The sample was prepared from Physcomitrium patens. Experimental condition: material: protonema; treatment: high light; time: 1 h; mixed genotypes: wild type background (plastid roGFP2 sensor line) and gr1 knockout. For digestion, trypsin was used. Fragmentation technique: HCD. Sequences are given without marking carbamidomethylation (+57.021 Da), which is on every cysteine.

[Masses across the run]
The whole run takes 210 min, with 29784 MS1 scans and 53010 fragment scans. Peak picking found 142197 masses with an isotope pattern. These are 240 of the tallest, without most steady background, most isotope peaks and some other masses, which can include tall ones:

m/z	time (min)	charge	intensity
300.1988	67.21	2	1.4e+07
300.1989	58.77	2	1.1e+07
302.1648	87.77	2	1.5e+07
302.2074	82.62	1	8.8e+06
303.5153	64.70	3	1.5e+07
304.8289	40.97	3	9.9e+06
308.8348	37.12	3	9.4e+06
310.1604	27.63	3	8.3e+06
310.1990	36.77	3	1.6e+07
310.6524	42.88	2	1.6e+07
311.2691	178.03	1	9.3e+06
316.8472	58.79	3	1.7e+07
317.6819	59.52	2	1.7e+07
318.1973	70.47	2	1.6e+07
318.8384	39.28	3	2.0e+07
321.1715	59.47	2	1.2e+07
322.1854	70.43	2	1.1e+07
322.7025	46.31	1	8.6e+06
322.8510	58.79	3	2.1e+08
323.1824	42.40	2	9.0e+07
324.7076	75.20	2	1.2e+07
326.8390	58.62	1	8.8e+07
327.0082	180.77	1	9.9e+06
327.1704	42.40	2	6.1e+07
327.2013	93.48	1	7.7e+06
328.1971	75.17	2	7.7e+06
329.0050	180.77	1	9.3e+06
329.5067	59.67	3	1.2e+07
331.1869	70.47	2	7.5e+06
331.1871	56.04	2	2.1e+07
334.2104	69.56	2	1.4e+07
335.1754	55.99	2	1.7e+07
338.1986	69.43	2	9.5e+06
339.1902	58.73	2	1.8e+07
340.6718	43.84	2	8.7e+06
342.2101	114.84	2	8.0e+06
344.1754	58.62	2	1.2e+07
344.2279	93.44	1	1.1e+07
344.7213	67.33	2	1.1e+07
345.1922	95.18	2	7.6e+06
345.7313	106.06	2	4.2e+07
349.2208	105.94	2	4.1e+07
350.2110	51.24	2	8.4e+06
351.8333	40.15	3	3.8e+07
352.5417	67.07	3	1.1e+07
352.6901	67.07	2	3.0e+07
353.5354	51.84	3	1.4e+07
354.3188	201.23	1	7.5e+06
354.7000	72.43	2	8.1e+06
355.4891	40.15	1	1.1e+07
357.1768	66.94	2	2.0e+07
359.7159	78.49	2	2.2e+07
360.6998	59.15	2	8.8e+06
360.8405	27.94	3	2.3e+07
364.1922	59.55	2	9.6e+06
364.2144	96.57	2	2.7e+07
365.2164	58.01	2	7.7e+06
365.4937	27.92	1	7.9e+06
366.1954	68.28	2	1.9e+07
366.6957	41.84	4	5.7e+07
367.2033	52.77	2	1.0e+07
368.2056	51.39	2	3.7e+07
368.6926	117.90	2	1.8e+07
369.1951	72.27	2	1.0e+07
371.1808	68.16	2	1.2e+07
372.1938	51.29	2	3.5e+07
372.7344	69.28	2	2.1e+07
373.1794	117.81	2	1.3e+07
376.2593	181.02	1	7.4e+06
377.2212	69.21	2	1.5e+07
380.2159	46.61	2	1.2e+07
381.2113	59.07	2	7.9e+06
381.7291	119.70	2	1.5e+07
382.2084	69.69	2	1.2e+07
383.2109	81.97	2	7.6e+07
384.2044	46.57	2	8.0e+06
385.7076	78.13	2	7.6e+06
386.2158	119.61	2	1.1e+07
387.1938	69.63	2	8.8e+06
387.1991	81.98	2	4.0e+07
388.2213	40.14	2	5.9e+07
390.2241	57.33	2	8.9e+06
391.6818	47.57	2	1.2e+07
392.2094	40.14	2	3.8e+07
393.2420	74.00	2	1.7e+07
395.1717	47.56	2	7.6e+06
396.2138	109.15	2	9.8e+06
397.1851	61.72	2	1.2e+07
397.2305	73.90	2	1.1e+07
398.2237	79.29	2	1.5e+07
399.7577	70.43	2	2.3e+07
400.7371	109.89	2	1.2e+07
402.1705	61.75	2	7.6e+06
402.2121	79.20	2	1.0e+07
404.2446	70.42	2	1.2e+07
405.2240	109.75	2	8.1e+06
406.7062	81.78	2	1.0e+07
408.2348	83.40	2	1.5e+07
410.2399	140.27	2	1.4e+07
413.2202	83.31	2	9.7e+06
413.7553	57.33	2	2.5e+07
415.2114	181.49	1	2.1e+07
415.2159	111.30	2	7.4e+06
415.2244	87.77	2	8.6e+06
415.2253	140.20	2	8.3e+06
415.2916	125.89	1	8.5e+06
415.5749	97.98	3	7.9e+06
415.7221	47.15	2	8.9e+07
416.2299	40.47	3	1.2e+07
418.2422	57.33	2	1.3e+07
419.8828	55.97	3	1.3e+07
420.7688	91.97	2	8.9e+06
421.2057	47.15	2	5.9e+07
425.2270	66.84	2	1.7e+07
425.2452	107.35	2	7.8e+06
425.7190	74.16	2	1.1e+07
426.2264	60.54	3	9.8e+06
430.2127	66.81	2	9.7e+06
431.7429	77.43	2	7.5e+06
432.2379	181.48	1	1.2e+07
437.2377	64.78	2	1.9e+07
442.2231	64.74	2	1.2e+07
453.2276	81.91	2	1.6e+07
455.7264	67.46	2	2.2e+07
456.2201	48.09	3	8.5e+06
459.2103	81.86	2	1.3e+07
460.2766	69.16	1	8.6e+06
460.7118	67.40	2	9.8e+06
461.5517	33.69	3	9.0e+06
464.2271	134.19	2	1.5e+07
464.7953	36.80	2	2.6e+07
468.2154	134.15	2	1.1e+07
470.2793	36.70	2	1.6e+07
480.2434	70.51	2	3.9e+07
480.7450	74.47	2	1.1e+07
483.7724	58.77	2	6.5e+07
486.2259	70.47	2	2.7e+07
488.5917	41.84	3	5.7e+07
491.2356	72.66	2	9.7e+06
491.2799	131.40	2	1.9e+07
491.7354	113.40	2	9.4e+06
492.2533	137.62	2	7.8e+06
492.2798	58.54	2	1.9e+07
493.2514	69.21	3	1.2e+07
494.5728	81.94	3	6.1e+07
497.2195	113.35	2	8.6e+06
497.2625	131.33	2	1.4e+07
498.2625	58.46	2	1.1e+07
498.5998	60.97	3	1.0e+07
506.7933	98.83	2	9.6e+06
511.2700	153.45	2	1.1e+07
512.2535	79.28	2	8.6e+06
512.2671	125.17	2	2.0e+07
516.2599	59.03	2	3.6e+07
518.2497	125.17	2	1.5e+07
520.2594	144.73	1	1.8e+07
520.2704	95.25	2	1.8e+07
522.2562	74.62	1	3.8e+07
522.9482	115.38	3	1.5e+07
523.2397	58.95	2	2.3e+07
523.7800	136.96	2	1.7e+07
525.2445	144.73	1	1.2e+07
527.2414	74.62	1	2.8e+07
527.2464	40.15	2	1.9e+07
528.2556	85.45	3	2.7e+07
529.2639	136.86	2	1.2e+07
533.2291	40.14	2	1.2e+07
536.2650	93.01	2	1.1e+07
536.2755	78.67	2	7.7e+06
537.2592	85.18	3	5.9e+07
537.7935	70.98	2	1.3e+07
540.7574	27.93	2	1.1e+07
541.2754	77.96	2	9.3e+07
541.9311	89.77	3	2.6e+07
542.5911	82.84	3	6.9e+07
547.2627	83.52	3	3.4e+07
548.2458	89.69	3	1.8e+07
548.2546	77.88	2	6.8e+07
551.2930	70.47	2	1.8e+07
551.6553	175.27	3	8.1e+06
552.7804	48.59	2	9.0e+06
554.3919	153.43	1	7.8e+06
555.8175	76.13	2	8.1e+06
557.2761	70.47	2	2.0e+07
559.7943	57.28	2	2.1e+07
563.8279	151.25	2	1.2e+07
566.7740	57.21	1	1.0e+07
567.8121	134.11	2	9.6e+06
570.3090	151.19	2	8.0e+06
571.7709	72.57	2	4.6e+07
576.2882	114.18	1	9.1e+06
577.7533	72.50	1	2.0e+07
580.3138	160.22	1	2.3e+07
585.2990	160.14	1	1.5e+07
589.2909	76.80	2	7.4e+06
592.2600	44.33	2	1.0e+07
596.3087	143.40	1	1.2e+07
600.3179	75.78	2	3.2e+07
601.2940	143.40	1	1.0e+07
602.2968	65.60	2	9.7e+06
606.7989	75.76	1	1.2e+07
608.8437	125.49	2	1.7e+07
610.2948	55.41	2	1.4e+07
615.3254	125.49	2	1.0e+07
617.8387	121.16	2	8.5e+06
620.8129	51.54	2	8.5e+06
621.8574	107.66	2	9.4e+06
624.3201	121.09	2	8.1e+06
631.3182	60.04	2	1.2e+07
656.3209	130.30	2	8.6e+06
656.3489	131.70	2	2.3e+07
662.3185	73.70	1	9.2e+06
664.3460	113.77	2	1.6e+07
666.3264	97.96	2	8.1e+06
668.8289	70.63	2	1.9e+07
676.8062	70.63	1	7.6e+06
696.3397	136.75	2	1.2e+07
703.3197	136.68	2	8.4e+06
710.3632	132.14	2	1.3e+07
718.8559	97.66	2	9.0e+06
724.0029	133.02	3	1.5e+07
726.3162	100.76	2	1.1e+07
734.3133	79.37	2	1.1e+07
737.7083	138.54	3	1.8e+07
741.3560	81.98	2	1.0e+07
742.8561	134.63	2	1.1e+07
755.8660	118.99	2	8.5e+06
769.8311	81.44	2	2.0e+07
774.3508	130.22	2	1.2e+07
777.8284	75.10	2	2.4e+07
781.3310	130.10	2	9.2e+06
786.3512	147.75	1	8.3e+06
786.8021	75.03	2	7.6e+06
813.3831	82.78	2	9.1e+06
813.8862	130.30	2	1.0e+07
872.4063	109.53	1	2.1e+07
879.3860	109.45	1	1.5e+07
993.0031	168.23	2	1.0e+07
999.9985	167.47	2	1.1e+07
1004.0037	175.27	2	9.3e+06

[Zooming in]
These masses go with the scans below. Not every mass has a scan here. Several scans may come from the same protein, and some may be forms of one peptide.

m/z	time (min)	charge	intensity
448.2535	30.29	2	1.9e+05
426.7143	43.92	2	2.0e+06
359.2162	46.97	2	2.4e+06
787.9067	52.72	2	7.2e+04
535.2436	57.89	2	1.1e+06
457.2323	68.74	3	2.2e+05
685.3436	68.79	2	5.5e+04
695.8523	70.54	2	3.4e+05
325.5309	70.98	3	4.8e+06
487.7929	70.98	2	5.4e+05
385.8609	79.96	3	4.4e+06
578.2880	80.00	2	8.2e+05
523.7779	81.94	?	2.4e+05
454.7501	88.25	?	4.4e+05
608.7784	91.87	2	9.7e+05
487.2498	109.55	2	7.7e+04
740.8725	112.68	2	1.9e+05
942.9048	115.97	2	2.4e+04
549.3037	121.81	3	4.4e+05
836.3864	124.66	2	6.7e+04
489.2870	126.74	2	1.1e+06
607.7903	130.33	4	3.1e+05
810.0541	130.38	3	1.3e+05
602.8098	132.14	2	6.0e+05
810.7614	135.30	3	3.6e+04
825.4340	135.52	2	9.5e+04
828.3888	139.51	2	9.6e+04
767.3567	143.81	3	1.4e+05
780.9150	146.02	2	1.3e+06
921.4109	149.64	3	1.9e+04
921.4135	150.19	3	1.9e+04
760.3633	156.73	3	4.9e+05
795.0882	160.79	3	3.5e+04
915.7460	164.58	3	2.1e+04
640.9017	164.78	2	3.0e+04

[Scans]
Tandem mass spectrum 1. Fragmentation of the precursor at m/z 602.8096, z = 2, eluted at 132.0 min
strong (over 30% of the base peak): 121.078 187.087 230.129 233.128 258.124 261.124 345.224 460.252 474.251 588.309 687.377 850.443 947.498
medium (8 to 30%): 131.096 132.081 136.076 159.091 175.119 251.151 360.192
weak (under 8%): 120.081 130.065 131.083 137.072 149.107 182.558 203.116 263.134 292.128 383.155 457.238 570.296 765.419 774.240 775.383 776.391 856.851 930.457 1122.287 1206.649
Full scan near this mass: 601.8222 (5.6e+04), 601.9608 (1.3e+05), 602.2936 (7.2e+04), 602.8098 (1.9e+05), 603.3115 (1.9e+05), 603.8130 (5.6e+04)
Proposed sequence: AWPYVQN[Deamidated]GLR (firm, 99%)
From: Uncharacterized protein (LOC112282949, A9S1E8)
Peak annotations:
m/z 136.076: immonium Y
m/z 159.091: immonium W
m/z 175.119: y1
m/z 230.129: a2
m/z 233.128: int(PY-CO)
m/z 258.124: b2
m/z 261.124: int(PY)
m/z 345.224: y3
m/z 360.192: int(PYV)
m/z 460.252: y4
m/z 474.251: y8^2+
m/z 588.309: y5
m/z 687.377: y6
m/z 850.443: y7
m/z 947.498: y8

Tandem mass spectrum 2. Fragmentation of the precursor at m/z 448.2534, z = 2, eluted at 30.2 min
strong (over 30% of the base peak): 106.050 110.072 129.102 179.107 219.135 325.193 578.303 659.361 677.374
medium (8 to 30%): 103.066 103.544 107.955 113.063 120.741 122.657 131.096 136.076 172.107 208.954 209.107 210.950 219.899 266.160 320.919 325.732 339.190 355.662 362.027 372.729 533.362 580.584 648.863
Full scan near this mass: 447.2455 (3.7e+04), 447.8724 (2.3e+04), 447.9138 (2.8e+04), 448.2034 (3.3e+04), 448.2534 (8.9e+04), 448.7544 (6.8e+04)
Proposed sequence: KHTGPGVLS (firm, 98%)
From: Peptidyl-prolyl cis-trans isomerase (LOC112286378, A0A7I4FBW4)
Peak annotations:
m/z 106.050: y1
m/z 110.072: immonium H
m/z 219.135: y2
m/z 266.160: b2
m/z 339.190: b7^2+
m/z 578.303: b6
m/z 659.361: b7-H2O
m/z 677.374: b7

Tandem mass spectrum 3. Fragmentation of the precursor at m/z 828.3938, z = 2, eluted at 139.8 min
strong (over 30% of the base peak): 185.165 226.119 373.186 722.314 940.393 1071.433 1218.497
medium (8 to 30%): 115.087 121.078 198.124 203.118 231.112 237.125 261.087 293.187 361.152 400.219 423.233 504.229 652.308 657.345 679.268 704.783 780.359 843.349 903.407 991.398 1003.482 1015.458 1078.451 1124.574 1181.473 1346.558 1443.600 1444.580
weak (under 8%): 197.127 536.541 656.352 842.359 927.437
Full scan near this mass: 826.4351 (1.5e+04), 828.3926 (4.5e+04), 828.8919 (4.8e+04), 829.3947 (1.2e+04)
Proposed sequence: VIPQFMCQGGDFTR (good, 90%)
From: Peptidyl-prolyl cis-trans isomerase (LOC112286378, A0A7I4FBW4)
Peak annotations:
m/z 185.165: a2
m/z 198.124: int(PQ-CO)
m/z 226.119: int(PQ)
m/z 373.186: int(PQF)
m/z 423.233: y3
m/z 504.229: int(PQFM)
m/z 652.308: y6
m/z 722.314: y12^2+
m/z 780.359: y7
m/z 940.393: y8
m/z 1071.433: y9
m/z 1218.497: y10
m/z 1346.558: y11
m/z 1443.600: y12

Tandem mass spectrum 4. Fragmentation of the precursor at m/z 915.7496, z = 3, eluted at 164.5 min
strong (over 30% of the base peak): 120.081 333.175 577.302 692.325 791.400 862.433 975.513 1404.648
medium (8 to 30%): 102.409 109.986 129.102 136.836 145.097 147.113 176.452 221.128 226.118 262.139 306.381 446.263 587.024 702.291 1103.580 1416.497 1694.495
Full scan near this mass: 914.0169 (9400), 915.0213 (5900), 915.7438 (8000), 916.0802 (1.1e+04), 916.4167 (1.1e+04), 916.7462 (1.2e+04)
Proposed sequence: TASCGATACVNTFGDEQLAVDMLADK (good, 90%)
From: Sedoheptulose-1,7-bisphosphatase, chloroplastic (LOC112282587, A0A2K1KIH9)
Peak annotations:
m/z 120.081: immonium F
m/z 129.102: y1-H2O
m/z 145.097: a2
m/z 147.113: y1
m/z 262.139: y2
m/z 333.175: y3
m/z 446.263: y4
m/z 577.302: y5
m/z 692.325: y6
m/z 702.291: b8-H2O
m/z 791.400: y7
m/z 862.433: y8
m/z 975.513: y9
m/z 1103.580: y10
m/z 1404.648: y13

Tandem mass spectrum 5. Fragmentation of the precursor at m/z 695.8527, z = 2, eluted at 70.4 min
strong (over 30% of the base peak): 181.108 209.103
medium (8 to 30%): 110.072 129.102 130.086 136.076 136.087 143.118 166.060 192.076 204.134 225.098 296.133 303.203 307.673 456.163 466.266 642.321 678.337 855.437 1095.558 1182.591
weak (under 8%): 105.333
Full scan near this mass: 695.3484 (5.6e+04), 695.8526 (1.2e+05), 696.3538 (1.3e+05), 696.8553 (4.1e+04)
Proposed sequence: AHSSTAGIAEYVGK (good, 90%)
From: Phosphoglycerate kinase (LOC112281452, A9TC11)
Peak annotations:
m/z 110.072: immonium H
m/z 129.102: y1-H2O
m/z 130.086: y1-NH3
m/z 136.076: immonium Y
m/z 181.108: a2
m/z 204.134: y2
m/z 209.103: b2
m/z 225.098: int(HS)
m/z 296.133: b3
m/z 303.203: y3
m/z 466.266: y4
m/z 1095.558: y11
m/z 1182.591: y12

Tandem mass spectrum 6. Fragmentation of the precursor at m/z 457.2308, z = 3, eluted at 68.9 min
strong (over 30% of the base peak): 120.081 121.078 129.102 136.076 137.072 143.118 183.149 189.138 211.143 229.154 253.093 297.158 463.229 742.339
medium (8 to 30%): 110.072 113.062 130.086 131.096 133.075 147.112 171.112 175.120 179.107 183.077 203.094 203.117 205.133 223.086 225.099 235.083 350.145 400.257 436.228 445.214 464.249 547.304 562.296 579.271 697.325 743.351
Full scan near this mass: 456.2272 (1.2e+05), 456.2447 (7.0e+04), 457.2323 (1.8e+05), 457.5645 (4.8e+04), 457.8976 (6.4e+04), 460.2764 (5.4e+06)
Proposed sequence: DHPLVNTEM[Oxidation]GIK (firm, 99%)
From: LysM domain-containing protein (PHYPA_026757, A0A2K1IME1)
Peak annotations:
m/z 110.072: immonium H
m/z 129.102: y1-H2O
m/z 130.086: y1-NH3
m/z 147.112: y1
m/z 225.099: a2
m/z 235.083: b2-H2O
m/z 253.093: b2
m/z 350.145: b3
m/z 400.257: y4-CH4SO
m/z 445.214: b4-H2O
m/z 463.229: b4
m/z 464.249: y4
m/z 562.296: b5

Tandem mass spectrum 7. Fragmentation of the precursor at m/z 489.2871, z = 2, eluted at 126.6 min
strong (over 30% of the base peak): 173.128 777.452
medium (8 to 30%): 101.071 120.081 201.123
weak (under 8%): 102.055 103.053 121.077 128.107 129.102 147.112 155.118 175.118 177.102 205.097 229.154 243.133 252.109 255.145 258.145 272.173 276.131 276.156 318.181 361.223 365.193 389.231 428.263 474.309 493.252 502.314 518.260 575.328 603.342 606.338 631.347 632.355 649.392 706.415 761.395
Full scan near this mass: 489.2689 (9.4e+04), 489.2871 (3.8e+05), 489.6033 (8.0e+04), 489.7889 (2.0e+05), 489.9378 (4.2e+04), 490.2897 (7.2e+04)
Proposed sequence: TVAGFLLEK (firm, 99%)
From: Phosphoglycerate kinase (LOC112281452, A9TC11)
Peak annotations:
m/z 102.055: immonium E
m/z 120.081: immonium F
m/z 129.102: y1-H2O
m/z 147.112: y1
m/z 173.128: a2
m/z 177.102: int(GF-CO)
m/z 201.123: b2
m/z 205.097: int(GF)
m/z 243.133: int(LE)
m/z 258.145: y2-H2O
m/z 276.156: y2
m/z 318.181: int(GFL)
m/z 389.231: y7^2+
m/z 649.392: y5
m/z 706.415: y6
m/z 777.452: y7

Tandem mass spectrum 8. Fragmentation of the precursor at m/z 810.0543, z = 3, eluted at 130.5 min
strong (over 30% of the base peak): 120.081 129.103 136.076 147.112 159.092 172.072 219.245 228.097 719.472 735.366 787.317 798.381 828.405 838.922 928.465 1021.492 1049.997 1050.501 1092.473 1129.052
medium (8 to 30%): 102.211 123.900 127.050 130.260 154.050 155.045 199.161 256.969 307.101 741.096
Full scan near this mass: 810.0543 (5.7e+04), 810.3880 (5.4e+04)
Proposed sequence: GNGTGGESIWGEKFDDENFIKK (good, 90%)
From: Peptidyl-prolyl cis-trans isomerase (LOC112286378, A0A7I4FBW4)
Peak annotations:
m/z 120.081: immonium F
m/z 129.103: y1-H2O
m/z 147.112: y1
m/z 155.045: b2-NH3
m/z 159.092: immonium W
m/z 172.072: b2
m/z 735.366: y12^2+
m/z 828.405: y13^2+
m/z 928.465: y15^2+
m/z 1021.492: y17^2+
m/z 1049.997: y18^2+
m/z 1050.501: y18^2+ isotope
m/z 1129.052: y20^2+

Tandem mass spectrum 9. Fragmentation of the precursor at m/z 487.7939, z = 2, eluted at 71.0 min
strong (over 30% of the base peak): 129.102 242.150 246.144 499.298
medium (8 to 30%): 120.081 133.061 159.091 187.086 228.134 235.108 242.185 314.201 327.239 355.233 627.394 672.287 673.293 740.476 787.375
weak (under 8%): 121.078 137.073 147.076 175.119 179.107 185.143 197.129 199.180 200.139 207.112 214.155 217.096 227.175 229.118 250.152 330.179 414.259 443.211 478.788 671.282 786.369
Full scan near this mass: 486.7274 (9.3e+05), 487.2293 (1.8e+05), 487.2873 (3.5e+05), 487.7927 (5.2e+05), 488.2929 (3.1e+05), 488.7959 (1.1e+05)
Proposed sequence: FSLKPVAGR (firm, 99%)
From: Phosphoglycerate kinase (LOC112281452, A9TC11)
Peak annotations:
m/z 120.081: immonium F
m/z 175.119: y1
m/z 207.112: a2
m/z 217.096: b2-H2O
m/z 228.134: int(VAG)
m/z 235.108: b2
m/z 250.152: y5^2+
m/z 314.201: y6^2+
m/z 330.179: b3-H2O
m/z 414.259: y8^2+
m/z 478.788: prec-H2O^2+
m/z 499.298: y5
m/z 627.394: y6
m/z 740.476: y7

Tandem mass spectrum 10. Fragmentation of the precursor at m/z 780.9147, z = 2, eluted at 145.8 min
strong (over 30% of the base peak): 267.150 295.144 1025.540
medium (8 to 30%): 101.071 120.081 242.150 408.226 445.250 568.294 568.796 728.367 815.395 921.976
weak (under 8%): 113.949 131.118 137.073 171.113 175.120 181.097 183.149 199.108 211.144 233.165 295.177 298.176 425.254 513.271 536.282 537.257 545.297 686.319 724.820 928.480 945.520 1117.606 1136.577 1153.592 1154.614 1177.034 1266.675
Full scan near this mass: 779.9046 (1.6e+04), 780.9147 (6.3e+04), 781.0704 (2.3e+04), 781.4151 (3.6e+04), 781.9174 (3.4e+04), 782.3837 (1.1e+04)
Proposed sequence: FFIQPLSPADAAQR (firm, 99%)
From: Uncharacterized protein (LOC112282949, A9S1E8)
Peak annotations:
m/z 101.071: immonium Q
m/z 120.081: immonium F
m/z 175.120: y1
m/z 183.149: int(PL-CO)
m/z 211.144: int(PL)
m/z 242.150: int(IQ)
m/z 267.150: a2
m/z 295.144: b2
m/z 298.176: int(PLS)
m/z 408.226: b3
m/z 445.250: y4
m/z 513.271: y10^2+
m/z 536.282: b4
m/z 568.294: y11-H2O^2+
m/z 568.796: y11-H2O^2+ isotope
m/z 728.367: y7
m/z 815.395: y8
m/z 928.480: y9
m/z 1025.540: y10
m/z 1153.592: y11
m/z 1266.675: y12

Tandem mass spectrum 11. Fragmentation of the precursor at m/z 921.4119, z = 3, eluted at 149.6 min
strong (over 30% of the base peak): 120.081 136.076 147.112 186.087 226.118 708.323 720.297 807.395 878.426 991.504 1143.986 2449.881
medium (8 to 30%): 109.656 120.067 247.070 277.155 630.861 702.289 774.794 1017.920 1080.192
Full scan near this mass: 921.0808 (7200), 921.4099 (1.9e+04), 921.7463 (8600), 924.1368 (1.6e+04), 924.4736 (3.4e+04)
Proposed sequence: TASCGATACVNTFGDEQLAVDM[Oxidation]LADK isolated at M+1 (tentative, 60%)
From: Sedoheptulose-1,7-bisphosphatase, chloroplastic (LOC112282587, A0A2K1KIH9), if the peptide is right
Peak annotations:
m/z 120.081: immonium F
m/z 147.112: y1
m/z 702.289: b8-H2O
m/z 708.323: y6
m/z 720.297: b8
m/z 807.395: y7
m/z 878.426: y8
m/z 991.504: y9

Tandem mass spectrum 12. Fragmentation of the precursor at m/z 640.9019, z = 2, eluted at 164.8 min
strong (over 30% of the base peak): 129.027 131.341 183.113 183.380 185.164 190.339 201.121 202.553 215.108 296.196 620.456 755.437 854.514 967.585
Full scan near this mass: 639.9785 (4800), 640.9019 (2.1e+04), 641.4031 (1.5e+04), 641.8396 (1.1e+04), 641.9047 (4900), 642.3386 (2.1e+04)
Proposed sequence: VTLLVDVPVIGR (good, 90%)
From: Water stress and hypersensitive response domain-containing protein (LOC112276805, A9T7E0)
Peak annotations:
m/z 183.113: b2-H2O
m/z 201.121: b2
m/z 296.196: b3-H2O
m/z 755.437: y7
m/z 854.514: y8
m/z 967.585: y9

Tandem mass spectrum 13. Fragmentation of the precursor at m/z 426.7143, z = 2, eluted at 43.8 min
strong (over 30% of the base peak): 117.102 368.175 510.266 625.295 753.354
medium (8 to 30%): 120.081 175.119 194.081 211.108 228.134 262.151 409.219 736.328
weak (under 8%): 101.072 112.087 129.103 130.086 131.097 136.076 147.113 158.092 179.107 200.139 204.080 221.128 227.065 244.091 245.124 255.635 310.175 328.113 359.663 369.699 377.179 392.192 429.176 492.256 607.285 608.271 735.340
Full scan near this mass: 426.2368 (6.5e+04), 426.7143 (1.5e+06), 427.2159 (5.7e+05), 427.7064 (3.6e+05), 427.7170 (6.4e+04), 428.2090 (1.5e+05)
Proposed sequence: VQDTFSR (firm, 99%)
From: LysM domain-containing protein (PHYPA_026757, A0A2K1IME1)
Peak annotations:
m/z 101.072: immonium Q
m/z 112.087: immonium R-NH3
m/z 120.081: immonium F
m/z 158.092: y1-NH3
m/z 175.119: y1
m/z 200.139: a2
m/z 211.108: b2-NH3
m/z 228.134: b2
m/z 244.091: int(QD)
m/z 245.124: y2-NH3
m/z 255.635: y4^2+
m/z 262.151: y2
m/z 368.175: y6-H2O^2+
m/z 377.179: y6^2+
m/z 392.192: y3-NH3
m/z 409.219: y3
m/z 492.256: y4-H2O
m/z 510.266: y4
m/z 607.285: y5-H2O
m/z 608.271: y5-NH3
m/z 625.295: y5
m/z 735.340: y6-H2O
m/z 736.328: y6-NH3
m/z 753.354: y6

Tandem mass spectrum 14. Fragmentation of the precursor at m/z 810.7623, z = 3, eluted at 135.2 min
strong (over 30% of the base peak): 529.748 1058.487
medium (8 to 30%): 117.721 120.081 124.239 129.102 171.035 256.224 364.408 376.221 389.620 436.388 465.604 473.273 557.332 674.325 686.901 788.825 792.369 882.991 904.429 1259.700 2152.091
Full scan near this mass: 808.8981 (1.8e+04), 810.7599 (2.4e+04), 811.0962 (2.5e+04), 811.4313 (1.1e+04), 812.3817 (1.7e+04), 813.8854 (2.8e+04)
Proposed sequence: SVKLEPPPPLSGGLPGTENADQAR (good, 90%)
From: Uncharacterized protein (LOC112282949, A9S1E8)
Peak annotations:
m/z 376.221: b7^2+
m/z 473.273: b9^2+
m/z 529.748: y10^2+
m/z 557.332: b5
m/z 674.325: y6
m/z 686.901: b14^2+
m/z 904.429: y8
m/z 1058.487: y10
m/z 1259.700: b13

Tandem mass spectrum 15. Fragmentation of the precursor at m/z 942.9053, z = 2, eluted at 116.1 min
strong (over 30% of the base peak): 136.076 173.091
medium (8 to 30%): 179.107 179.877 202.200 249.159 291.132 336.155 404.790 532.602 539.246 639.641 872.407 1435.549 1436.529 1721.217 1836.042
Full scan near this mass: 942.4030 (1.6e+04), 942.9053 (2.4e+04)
Proposed sequence: TAYICQDCGYIYNDK isolated at M+1 (good, 90%)
From: Rubredoxin-like domain-containing protein (LOC112273566, A0A2K1IUI3)
Peak annotations:
m/z 136.076: immonium Y
m/z 173.091: b2
m/z 336.155: b3
m/z 539.246: y4
m/z 872.407: y7
m/z 1435.549: y11

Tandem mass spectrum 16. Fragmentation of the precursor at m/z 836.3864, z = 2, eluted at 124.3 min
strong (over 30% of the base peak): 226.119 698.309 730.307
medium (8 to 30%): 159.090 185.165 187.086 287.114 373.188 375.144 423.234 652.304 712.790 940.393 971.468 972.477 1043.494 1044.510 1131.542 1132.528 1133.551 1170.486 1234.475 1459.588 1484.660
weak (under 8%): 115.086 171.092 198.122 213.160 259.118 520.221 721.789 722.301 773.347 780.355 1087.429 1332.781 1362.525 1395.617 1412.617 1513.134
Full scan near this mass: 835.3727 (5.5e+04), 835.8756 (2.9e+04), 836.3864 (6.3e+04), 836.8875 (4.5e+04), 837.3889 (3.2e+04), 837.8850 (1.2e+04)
Against scan 3, the neutral mass is about 15.99 Da heavier. The peaks in common include scan 3's y3, y6, y7 and y8. Moved by the same mass, divided by the ion's charge: that scan's y9 to 1087.429, y12^2+ to 730.307.
Proposed sequence: VIPQFM[Oxidation]CQGGDFTR (firm, 99%)
From: Peptidyl-prolyl cis-trans isomerase (LOC112286378, A0A7I4FBW4)
Peak annotations:
m/z 185.165: a2
m/z 213.160: b2
m/z 373.188: int(PQF)
m/z 423.234: y3
m/z 520.221: int(PQFM[Oxidation])
m/z 652.304: y6
m/z 698.309: y12-CH4SO^2+
m/z 721.789: y12-NH3^2+
m/z 730.307: y12^2+
m/z 780.355: y7
m/z 940.393: y8
m/z 1087.429: y9
m/z 1395.617: y12-CH4SO

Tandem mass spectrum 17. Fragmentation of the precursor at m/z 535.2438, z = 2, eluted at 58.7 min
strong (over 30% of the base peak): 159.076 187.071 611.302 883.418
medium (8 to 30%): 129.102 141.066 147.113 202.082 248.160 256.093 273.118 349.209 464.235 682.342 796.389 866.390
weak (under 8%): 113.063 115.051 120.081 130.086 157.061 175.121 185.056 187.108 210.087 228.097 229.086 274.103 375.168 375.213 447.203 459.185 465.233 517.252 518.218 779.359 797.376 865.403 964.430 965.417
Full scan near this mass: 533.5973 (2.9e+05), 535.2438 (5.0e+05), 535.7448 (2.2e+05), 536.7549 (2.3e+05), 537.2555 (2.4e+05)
Proposed sequence: DASNAFDTTK (firm, 99%)
From: LysM domain-containing protein (PHYPA_026757, A0A2K1IME1)
Peak annotations:
m/z 120.081: immonium F
m/z 129.102: y1-H2O
m/z 130.086: y1-NH3
m/z 147.113: y1
m/z 159.076: a2
m/z 187.071: b2
m/z 202.082: int(SN)
m/z 248.160: y2
m/z 256.093: b3-H2O
m/z 273.118: int(ASN)
m/z 274.103: b3
m/z 349.209: y3
m/z 459.185: b5
m/z 464.235: y4
m/z 611.302: y5
m/z 682.342: y6
m/z 779.359: y7-NH3
m/z 796.389: y7
m/z 865.403: y8-H2O
m/z 866.390: y8-NH3
m/z 883.418: y8

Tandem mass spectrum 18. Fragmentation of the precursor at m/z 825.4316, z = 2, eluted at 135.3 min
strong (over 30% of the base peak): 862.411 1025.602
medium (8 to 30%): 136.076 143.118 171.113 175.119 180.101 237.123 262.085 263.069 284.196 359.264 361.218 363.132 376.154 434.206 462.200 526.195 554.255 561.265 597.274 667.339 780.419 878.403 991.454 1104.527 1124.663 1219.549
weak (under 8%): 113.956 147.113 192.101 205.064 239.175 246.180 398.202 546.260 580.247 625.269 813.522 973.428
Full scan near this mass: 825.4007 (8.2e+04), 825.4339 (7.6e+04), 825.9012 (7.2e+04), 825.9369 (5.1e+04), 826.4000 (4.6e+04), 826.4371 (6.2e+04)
Proposed sequence: YTGGM[Oxidation]VPDVNQIIVK (tentative, 60%); else YTGGM[Oxidation]VPDVNQLIVK (speculative, 30%)
Mass alone cannot separate the I and L versions.
From: Sedoheptulose-1,7-bisphosphatase, chloroplastic (LOC112282587, A0A2K1KIH9)
Peak annotations, taking the likeliest candidate:
m/z 136.076: immonium Y
m/z 147.113: y1
m/z 237.123: a2
m/z 246.180: y2
m/z 262.085: int(GGM[Oxidation])
m/z 359.264: y3
m/z 363.132: int(TGGM[Oxidation])
m/z 462.200: b5-CH4SO
m/z 526.195: b5
m/z 554.255: int(PDVNQ)
m/z 561.265: b6-CH4SO
m/z 597.274: a6
m/z 625.269: b6
m/z 667.339: int(PDVNQI)
m/z 813.522: y7
m/z 1025.602: y9
m/z 1124.663: y10

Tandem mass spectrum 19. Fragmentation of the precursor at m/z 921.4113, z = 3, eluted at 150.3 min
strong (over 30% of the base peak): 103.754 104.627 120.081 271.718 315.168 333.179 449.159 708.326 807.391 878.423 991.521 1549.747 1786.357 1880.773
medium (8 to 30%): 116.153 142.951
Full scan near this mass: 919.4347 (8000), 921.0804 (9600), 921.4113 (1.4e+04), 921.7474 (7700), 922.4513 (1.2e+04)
Proposed sequence: TASCGATACVNTFGDEQLAVDM[Oxidation]LADK isolated at M+1 (tentative, 55%)
From: Sedoheptulose-1,7-bisphosphatase, chloroplastic (LOC112282587, A0A2K1KIH9), if the peptide is right
Peak annotations:
m/z 120.081: immonium F
m/z 315.168: y3-H2O
m/z 333.179: y3
m/z 708.326: y6
m/z 807.391: y7
m/z 878.423: y8
m/z 991.521: y9
m/z 1549.747: y14-H2O

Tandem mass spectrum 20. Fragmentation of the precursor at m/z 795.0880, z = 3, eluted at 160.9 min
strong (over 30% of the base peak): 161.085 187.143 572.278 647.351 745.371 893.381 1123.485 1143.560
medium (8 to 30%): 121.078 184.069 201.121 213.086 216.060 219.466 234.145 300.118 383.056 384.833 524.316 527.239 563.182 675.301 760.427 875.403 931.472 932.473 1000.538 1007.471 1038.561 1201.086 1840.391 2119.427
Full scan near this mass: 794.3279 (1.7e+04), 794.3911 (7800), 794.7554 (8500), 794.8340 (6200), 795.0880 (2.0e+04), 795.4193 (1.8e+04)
Proposed sequence: LSNLLGQTVELAPDSVGPEVESK isolated at M+1 (tentative, 60%)
From: a variant or close relative of Phosphoglycerate kinase (LOC112281452, A9TC11), if the peptide is right
Peak annotations:
m/z 201.121: b2
m/z 234.145: y2
m/z 300.118: int(PDS)
m/z 524.316: b5-NH3
m/z 572.278: y11^2+
m/z 745.371: y7
m/z 931.472: y9
m/z 932.473: y9 isotope
m/z 1038.561: b10-NH3
m/z 1143.560: y11

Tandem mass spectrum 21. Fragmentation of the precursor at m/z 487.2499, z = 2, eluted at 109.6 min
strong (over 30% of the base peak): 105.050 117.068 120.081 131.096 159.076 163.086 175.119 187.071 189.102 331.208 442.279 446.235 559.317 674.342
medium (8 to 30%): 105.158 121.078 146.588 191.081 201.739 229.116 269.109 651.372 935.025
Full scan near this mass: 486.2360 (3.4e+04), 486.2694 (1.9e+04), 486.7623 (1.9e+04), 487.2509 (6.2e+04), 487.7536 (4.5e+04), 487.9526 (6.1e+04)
Proposed sequence: DALDIDGVR (firm, 98%)
From: HMA domain-containing protein (LOC112277556, A9S8U9)
Peak annotations:
m/z 159.076: a2
m/z 175.119: y1
m/z 187.071: b2
m/z 229.116: int(LD)
m/z 331.208: y3
m/z 446.235: y4
m/z 559.317: y5
m/z 674.342: y6

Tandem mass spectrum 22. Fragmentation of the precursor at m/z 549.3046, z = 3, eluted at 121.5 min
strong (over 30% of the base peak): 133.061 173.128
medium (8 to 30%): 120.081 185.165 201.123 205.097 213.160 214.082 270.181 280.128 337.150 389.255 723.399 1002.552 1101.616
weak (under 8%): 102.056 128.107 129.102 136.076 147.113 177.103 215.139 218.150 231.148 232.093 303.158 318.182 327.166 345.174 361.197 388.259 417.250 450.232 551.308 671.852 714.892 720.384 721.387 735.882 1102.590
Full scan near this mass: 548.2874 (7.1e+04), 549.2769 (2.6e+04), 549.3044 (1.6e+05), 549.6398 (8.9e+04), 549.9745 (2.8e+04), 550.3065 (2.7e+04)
Proposed sequence: SIGSSLVEEDKIGLAK (good, 90%)
From: a variant or close relative of Phosphoglycerate kinase (LOC112281452, A9TC11)
Peak annotations:
m/z 102.056: immonium E
m/z 129.102: y1-H2O
m/z 147.113: y1
m/z 173.128: a2
m/z 185.165: int(LV-CO)
m/z 201.123: b2
m/z 213.160: int(LV)
m/z 214.082: int(GSS-H2O)
m/z 218.150: y2
m/z 232.093: int(GSS)
m/z 327.166: b4-H2O
m/z 345.174: b4
m/z 388.259: y4
m/z 551.308: y10^2+
m/z 714.892: b14^2+
m/z 723.399: y14^2+
m/z 1002.552: y9
m/z 1101.616: y10

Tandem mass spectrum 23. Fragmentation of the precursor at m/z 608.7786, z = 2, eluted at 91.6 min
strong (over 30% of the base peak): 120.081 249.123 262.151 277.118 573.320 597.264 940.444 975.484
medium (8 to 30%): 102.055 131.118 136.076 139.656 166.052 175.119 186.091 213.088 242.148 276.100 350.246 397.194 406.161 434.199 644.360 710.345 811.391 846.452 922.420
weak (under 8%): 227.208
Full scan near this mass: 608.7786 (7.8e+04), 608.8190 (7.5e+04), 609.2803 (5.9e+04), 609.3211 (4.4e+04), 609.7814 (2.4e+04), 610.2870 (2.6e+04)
Proposed sequence: FEETLYGDSR (firm, 99%)
From: Sedoheptulose-1,7-bisphosphatase, chloroplastic (LOC112282587, A0A2K1KIH9)
Peak annotations:
m/z 102.055: immonium E
m/z 120.081: immonium F
m/z 136.076: immonium Y
m/z 175.119: y1
m/z 249.123: a2
m/z 262.151: y2
m/z 277.118: b2
m/z 397.194: y7-H2O^2+
m/z 406.161: b3
m/z 434.199: y4
m/z 597.264: y5
m/z 710.345: y6
m/z 811.391: y7
m/z 922.420: y8-H2O
m/z 940.444: y8

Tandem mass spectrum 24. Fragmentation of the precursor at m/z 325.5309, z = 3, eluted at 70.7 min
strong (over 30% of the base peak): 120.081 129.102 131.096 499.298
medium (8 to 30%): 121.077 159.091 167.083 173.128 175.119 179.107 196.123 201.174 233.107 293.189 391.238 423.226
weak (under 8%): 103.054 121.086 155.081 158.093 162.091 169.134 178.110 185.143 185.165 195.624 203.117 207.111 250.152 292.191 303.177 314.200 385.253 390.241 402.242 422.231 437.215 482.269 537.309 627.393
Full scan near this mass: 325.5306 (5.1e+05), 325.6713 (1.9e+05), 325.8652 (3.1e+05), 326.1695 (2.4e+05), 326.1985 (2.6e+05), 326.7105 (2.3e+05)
The same neutral mass as scan 9, at another charge and at about the same time. Shared peaks include that scan's y1, y5, y5^2+, y6 and y6^2+.
Proposed sequence: FSLKPVAGR (firm, 99%)
From: Phosphoglycerate kinase (LOC112281452, A9TC11)
Peak annotations:
m/z 120.081: immonium F
m/z 121.086: immonium F isotope
m/z 158.093: y1-NH3
m/z 175.119: y1
m/z 207.111: a2
m/z 250.152: y5^2+
m/z 303.177: y3
m/z 314.200: y6^2+
m/z 402.242: y4
m/z 482.269: y5-NH3
m/z 499.298: y5
m/z 627.393: y6

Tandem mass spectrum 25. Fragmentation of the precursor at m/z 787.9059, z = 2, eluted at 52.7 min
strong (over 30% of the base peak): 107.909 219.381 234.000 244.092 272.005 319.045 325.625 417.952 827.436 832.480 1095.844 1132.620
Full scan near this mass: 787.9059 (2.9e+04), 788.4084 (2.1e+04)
Proposed sequence: DAGAQTAQVETVEKK (tentative, 60%)
From: Phosphoglycerate kinase (LOC112281452, A9TC11), if the peptide is right
Peak annotations:
m/z 244.092: b3
m/z 832.480: y7
m/z 1132.620: y10

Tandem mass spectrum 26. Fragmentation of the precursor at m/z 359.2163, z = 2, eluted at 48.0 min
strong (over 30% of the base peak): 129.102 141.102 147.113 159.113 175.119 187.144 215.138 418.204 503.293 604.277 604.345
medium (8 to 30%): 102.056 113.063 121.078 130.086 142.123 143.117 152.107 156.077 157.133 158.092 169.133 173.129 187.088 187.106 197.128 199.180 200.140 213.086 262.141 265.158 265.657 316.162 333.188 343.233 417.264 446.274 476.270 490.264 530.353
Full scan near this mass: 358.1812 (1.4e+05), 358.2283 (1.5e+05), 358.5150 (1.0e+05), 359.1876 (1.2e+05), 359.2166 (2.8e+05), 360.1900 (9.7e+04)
Proposed sequence: LTGITGR (firm, 98%)
From: Sedoheptulose-1,7-bisphosphatase, chloroplastic (LOC112282587, A0A2K1KIH9)
Peak annotations:
m/z 158.092: y1-NH3
m/z 175.119: y1
m/z 187.144: a2
m/z 197.128: b2-H2O
m/z 215.138: b2
m/z 316.162: y3-NH3
m/z 333.188: y3
m/z 446.274: y4
m/z 503.293: y5
m/z 604.345: y6

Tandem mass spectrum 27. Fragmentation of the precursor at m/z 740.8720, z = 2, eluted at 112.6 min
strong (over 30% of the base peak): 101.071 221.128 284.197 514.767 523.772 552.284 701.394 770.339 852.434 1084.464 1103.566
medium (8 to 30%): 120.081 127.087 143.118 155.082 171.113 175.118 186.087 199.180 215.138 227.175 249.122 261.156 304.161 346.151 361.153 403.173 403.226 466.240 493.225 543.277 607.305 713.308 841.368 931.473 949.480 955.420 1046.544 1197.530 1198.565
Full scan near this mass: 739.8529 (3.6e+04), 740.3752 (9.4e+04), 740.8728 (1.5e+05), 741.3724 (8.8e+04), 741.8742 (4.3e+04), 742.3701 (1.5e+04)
Proposed sequence: GLLIENAGGYSSDGK (firm, 99%)
From: Sedoheptulose-1,7-bisphosphatase, chloroplastic (LOC112282587, A0A2K1KIH9)
Peak annotations:
m/z 143.118: a2
m/z 171.113: b2
m/z 186.087: int(AGG)
m/z 284.197: b3
m/z 493.225: y5
m/z 713.308: y7
m/z 770.339: y8
m/z 841.368: y9
m/z 955.420: y10
m/z 1084.464: y11
m/z 1197.530: y12

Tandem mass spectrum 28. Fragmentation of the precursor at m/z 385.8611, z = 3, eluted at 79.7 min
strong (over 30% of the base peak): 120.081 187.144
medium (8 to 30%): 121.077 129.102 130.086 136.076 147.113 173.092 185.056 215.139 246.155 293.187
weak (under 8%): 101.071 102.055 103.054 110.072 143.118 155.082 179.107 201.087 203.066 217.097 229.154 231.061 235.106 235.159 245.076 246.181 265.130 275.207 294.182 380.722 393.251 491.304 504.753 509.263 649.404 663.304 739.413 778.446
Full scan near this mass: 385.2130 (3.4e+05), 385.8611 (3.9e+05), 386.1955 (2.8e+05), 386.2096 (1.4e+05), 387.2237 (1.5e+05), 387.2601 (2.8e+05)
Proposed sequence: FDDENFIKK (firm, 99%)
From: Peptidyl-prolyl cis-trans isomerase (LOC112286378, A0A7I4FBW4)
Peak annotations:
m/z 102.055: immonium E
m/z 120.081: immonium F
m/z 129.102: y1-H2O
m/z 130.086: y1-NH3
m/z 147.113: y1
m/z 235.106: a2
m/z 275.207: y2
m/z 380.722: y6-H2O^2+
m/z 504.753: y8^2+
m/z 649.404: y5
m/z 778.446: y6

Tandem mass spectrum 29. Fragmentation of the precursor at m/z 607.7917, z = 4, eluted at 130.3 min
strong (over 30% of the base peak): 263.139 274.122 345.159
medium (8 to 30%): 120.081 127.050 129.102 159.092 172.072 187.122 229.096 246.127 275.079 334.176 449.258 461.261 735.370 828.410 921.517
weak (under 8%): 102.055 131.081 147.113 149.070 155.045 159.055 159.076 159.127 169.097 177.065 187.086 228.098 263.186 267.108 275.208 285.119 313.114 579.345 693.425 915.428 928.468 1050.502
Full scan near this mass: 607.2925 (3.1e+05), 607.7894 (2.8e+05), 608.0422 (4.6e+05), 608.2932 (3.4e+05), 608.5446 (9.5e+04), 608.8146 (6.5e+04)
The same neutral mass as scan 8, at another charge and at about the same time. Shared peaks include scan 8's b2, y1, y12^2+, y13^2+ and y15^2+.
Proposed sequence: GNGTGGESIWGEKFDDENFIKK (good, 90%)
From: Peptidyl-prolyl cis-trans isomerase (LOC112286378, A0A7I4FBW4)
Peak annotations:
m/z 102.055: immonium E
m/z 120.081: immonium F
m/z 129.102: y1-H2O
m/z 147.113: y1
m/z 155.045: b2-NH3
m/z 159.092: immonium W
m/z 172.072: b2
m/z 229.096: b3
m/z 275.208: y2
m/z 313.114: b4-NH3
m/z 735.370: y12^2+
m/z 828.410: y13^2+
m/z 928.468: y15^2+

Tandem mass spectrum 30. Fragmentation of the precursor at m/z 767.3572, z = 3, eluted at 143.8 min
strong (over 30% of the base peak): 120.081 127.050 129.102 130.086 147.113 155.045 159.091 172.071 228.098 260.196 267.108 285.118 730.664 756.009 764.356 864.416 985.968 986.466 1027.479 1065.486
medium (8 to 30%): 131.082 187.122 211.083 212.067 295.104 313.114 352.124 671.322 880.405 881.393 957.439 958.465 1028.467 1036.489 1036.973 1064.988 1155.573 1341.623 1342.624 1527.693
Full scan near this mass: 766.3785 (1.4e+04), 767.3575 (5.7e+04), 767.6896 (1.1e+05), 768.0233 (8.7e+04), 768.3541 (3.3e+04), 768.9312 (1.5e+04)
Relative to scan 29, this peptide measures about 128.09 Da lighter. The peaks in common include that scan's b2 and y1. Shifted by that mass, divided by the ion's charge: that scan's y12^2+ to 671.322 (y11^2+ here), y13^2+ to 764.356 (y12^2+ here), y15^2+ to 864.416 (y14^2+ here).
Proposed sequence: GNGTGGESIWGEKFDDENFIK (firm, 99%)
From: Peptidyl-prolyl cis-trans isomerase (LOC112286378, A0A7I4FBW4)
Peak annotations:
m/z 120.081: immonium F
m/z 129.102: y1-H2O
m/z 130.086: y1-NH3
m/z 147.113: y1
m/z 155.045: b2-NH3
m/z 159.091: immonium W
m/z 172.071: b2
m/z 211.083: b3-H2O
m/z 212.067: b3-NH3
m/z 260.196: y2
m/z 313.114: b4-NH3
m/z 671.322: y11^2+
m/z 764.356: y12^2+
m/z 864.416: y14^2+
m/z 880.405: y7
m/z 957.439: y16^2+
m/z 985.968: y17^2+
m/z 986.466: y17^2+ isotope
m/z 1027.479: y8
m/z 1036.489: y18^2+
m/z 1064.988: y19^2+
m/z 1065.486: y19^2+ isotope
m/z 1155.573: y9
m/z 1341.623: y11
m/z 1342.624: y11 isotope
m/z 1527.693: y12

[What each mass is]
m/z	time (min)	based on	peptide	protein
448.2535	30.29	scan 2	KHTGPGVLS	Peptidyl-prolyl cis-trans isomerase (A0A7I4FBW4)
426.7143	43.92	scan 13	VQDTFSR	LysM domain-containing protein (A0A2K1IME1)
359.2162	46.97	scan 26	LTGITGR	Sedoheptulose-1,7-bisphosphatase, chloroplastic (A0A2K1KIH9)
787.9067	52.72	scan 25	DAGAQTAQVETVEKK (uncertain)	Phosphoglycerate kinase (A9TC11), if the peptide is right
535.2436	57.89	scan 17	DASNAFDTTK	LysM domain-containing protein (A0A2K1IME1)
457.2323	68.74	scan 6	DHPLVNTEM[Oxidation]GIK	LysM domain-containing protein (A0A2K1IME1)
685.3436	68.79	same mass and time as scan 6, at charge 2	DHPLVNTEM[Oxidation]GIK	LysM domain-containing protein (A0A2K1IME1)
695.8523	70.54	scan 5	AHSSTAGIAEYVGK	Phosphoglycerate kinase (A9TC11)
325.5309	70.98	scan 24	FSLKPVAGR	Phosphoglycerate kinase (A9TC11)
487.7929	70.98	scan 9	FSLKPVAGR	Phosphoglycerate kinase (A9TC11)
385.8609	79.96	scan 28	FDDENFIKK	Peptidyl-prolyl cis-trans isomerase (A0A7I4FBW4)
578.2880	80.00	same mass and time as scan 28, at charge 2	FDDENFIKK	Peptidyl-prolyl cis-trans isomerase (A0A7I4FBW4)
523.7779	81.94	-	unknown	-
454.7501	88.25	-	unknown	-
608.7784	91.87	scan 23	FEETLYGDSR	Sedoheptulose-1,7-bisphosphatase, chloroplastic (A0A2K1KIH9)
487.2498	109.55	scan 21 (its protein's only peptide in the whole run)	DALDIDGVR	HMA domain-containing protein (A9S8U9) (rests on one peptide)
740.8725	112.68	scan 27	GLLIENAGGYSSDGK	Sedoheptulose-1,7-bisphosphatase, chloroplastic (A0A2K1KIH9)
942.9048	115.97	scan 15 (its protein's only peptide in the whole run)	TAYICQDCGYIYNDK isolated at M+1	Rubredoxin-like domain-containing protein (A0A2K1IUI3) (rests on one peptide)
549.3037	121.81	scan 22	SIGSSLVEEDKIGLAK	a variant or close relative of Phosphoglycerate kinase (A9TC11)
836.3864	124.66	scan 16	VIPQFM[Oxidation]CQGGDFTR	Peptidyl-prolyl cis-trans isomerase (A0A7I4FBW4)
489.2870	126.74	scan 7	TVAGFLLEK	Phosphoglycerate kinase (A9TC11)
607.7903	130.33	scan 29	GNGTGGESIWGEKFDDENFIKK	Peptidyl-prolyl cis-trans isomerase (A0A7I4FBW4)
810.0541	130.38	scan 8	GNGTGGESIWGEKFDDENFIKK	Peptidyl-prolyl cis-trans isomerase (A0A7I4FBW4)
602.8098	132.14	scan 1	AWPYVQN[Deamidated]GLR	Uncharacterized protein (A9S1E8)
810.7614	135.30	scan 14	SVKLEPPPPLSGGLPGTENADQAR	Uncharacterized protein (A9S1E8)
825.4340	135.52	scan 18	YTGGM[Oxidation]VPDVNQIIVK (I or L uncertain)	Sedoheptulose-1,7-bisphosphatase, chloroplastic (A0A2K1KIH9)
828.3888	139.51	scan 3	VIPQFMCQGGDFTR	Peptidyl-prolyl cis-trans isomerase (A0A7I4FBW4)
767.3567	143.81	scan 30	GNGTGGESIWGEKFDDENFIK	Peptidyl-prolyl cis-trans isomerase (A0A7I4FBW4)
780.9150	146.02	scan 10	FFIQPLSPADAAQR	Uncharacterized protein (A9S1E8)
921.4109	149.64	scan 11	TASCGATACVNTFGDEQLAVDM[Oxidation]LADK isolated at M+1 (uncertain)	Sedoheptulose-1,7-bisphosphatase, chloroplastic (A0A2K1KIH9), if the peptide is right
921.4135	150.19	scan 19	TASCGATACVNTFGDEQLAVDM[Oxidation]LADK isolated at M+1 (uncertain)	Sedoheptulose-1,7-bisphosphatase, chloroplastic (A0A2K1KIH9), if the peptide is right
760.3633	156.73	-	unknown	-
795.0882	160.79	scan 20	LSNLLGQTVELAPDSVGPEVESK isolated at M+1 (uncertain)	a variant or close relative of Phosphoglycerate kinase (A9TC11), if the peptide is right
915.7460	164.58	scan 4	TASCGATACVNTFGDEQLAVDMLADK	Sedoheptulose-1,7-bisphosphatase, chloroplastic (A0A2K1KIH9)
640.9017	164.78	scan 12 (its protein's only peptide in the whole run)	VTLLVDVPVIGR	Water stress and hypersensitive response domain-containing protein (A9T7E0) (rests on one peptide)

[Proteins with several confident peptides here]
- Scans 1, 10 and 14: 3 peptides of Uncharacterized protein (LOC112282949, A9S1E8). These scans cover residues 88-111, 121-134 and 153-162 of its 232 residues.
- Scans 2, 3, 8, 16, 28, 29 and 30: 5 peptides of Peptidyl-prolyl cis-trans isomerase (LOC112286378, A0A7I4FBW4). These scans cover residues 94-137 of its 202 residues.
- Scans 4, 18, 23, 26 and 27: 5 peptides of Sedoheptulose-1,7-bisphosphatase, chloroplastic (LOC112282587, A0A2K1KIH9). These scans cover residues 117-142, 204-210, 292-306, 333-347 and 375-384 of its 394 residues. Scans 11 and 19 may belong here too.
- Scans 5, 7, 9, 22 and 24: 4 peptides of Phosphoglycerate kinase (LOC112281452, A9TC11) or of its close relatives. Scans 20 and 25 may belong here too.
- Scans 6, 13 and 17: 3 peptides of LysM domain-containing protein (PHYPA_026757, A0A2K1IME1). These scans cover residues 42-53, 55-64 and 103-109 of its 304 residues.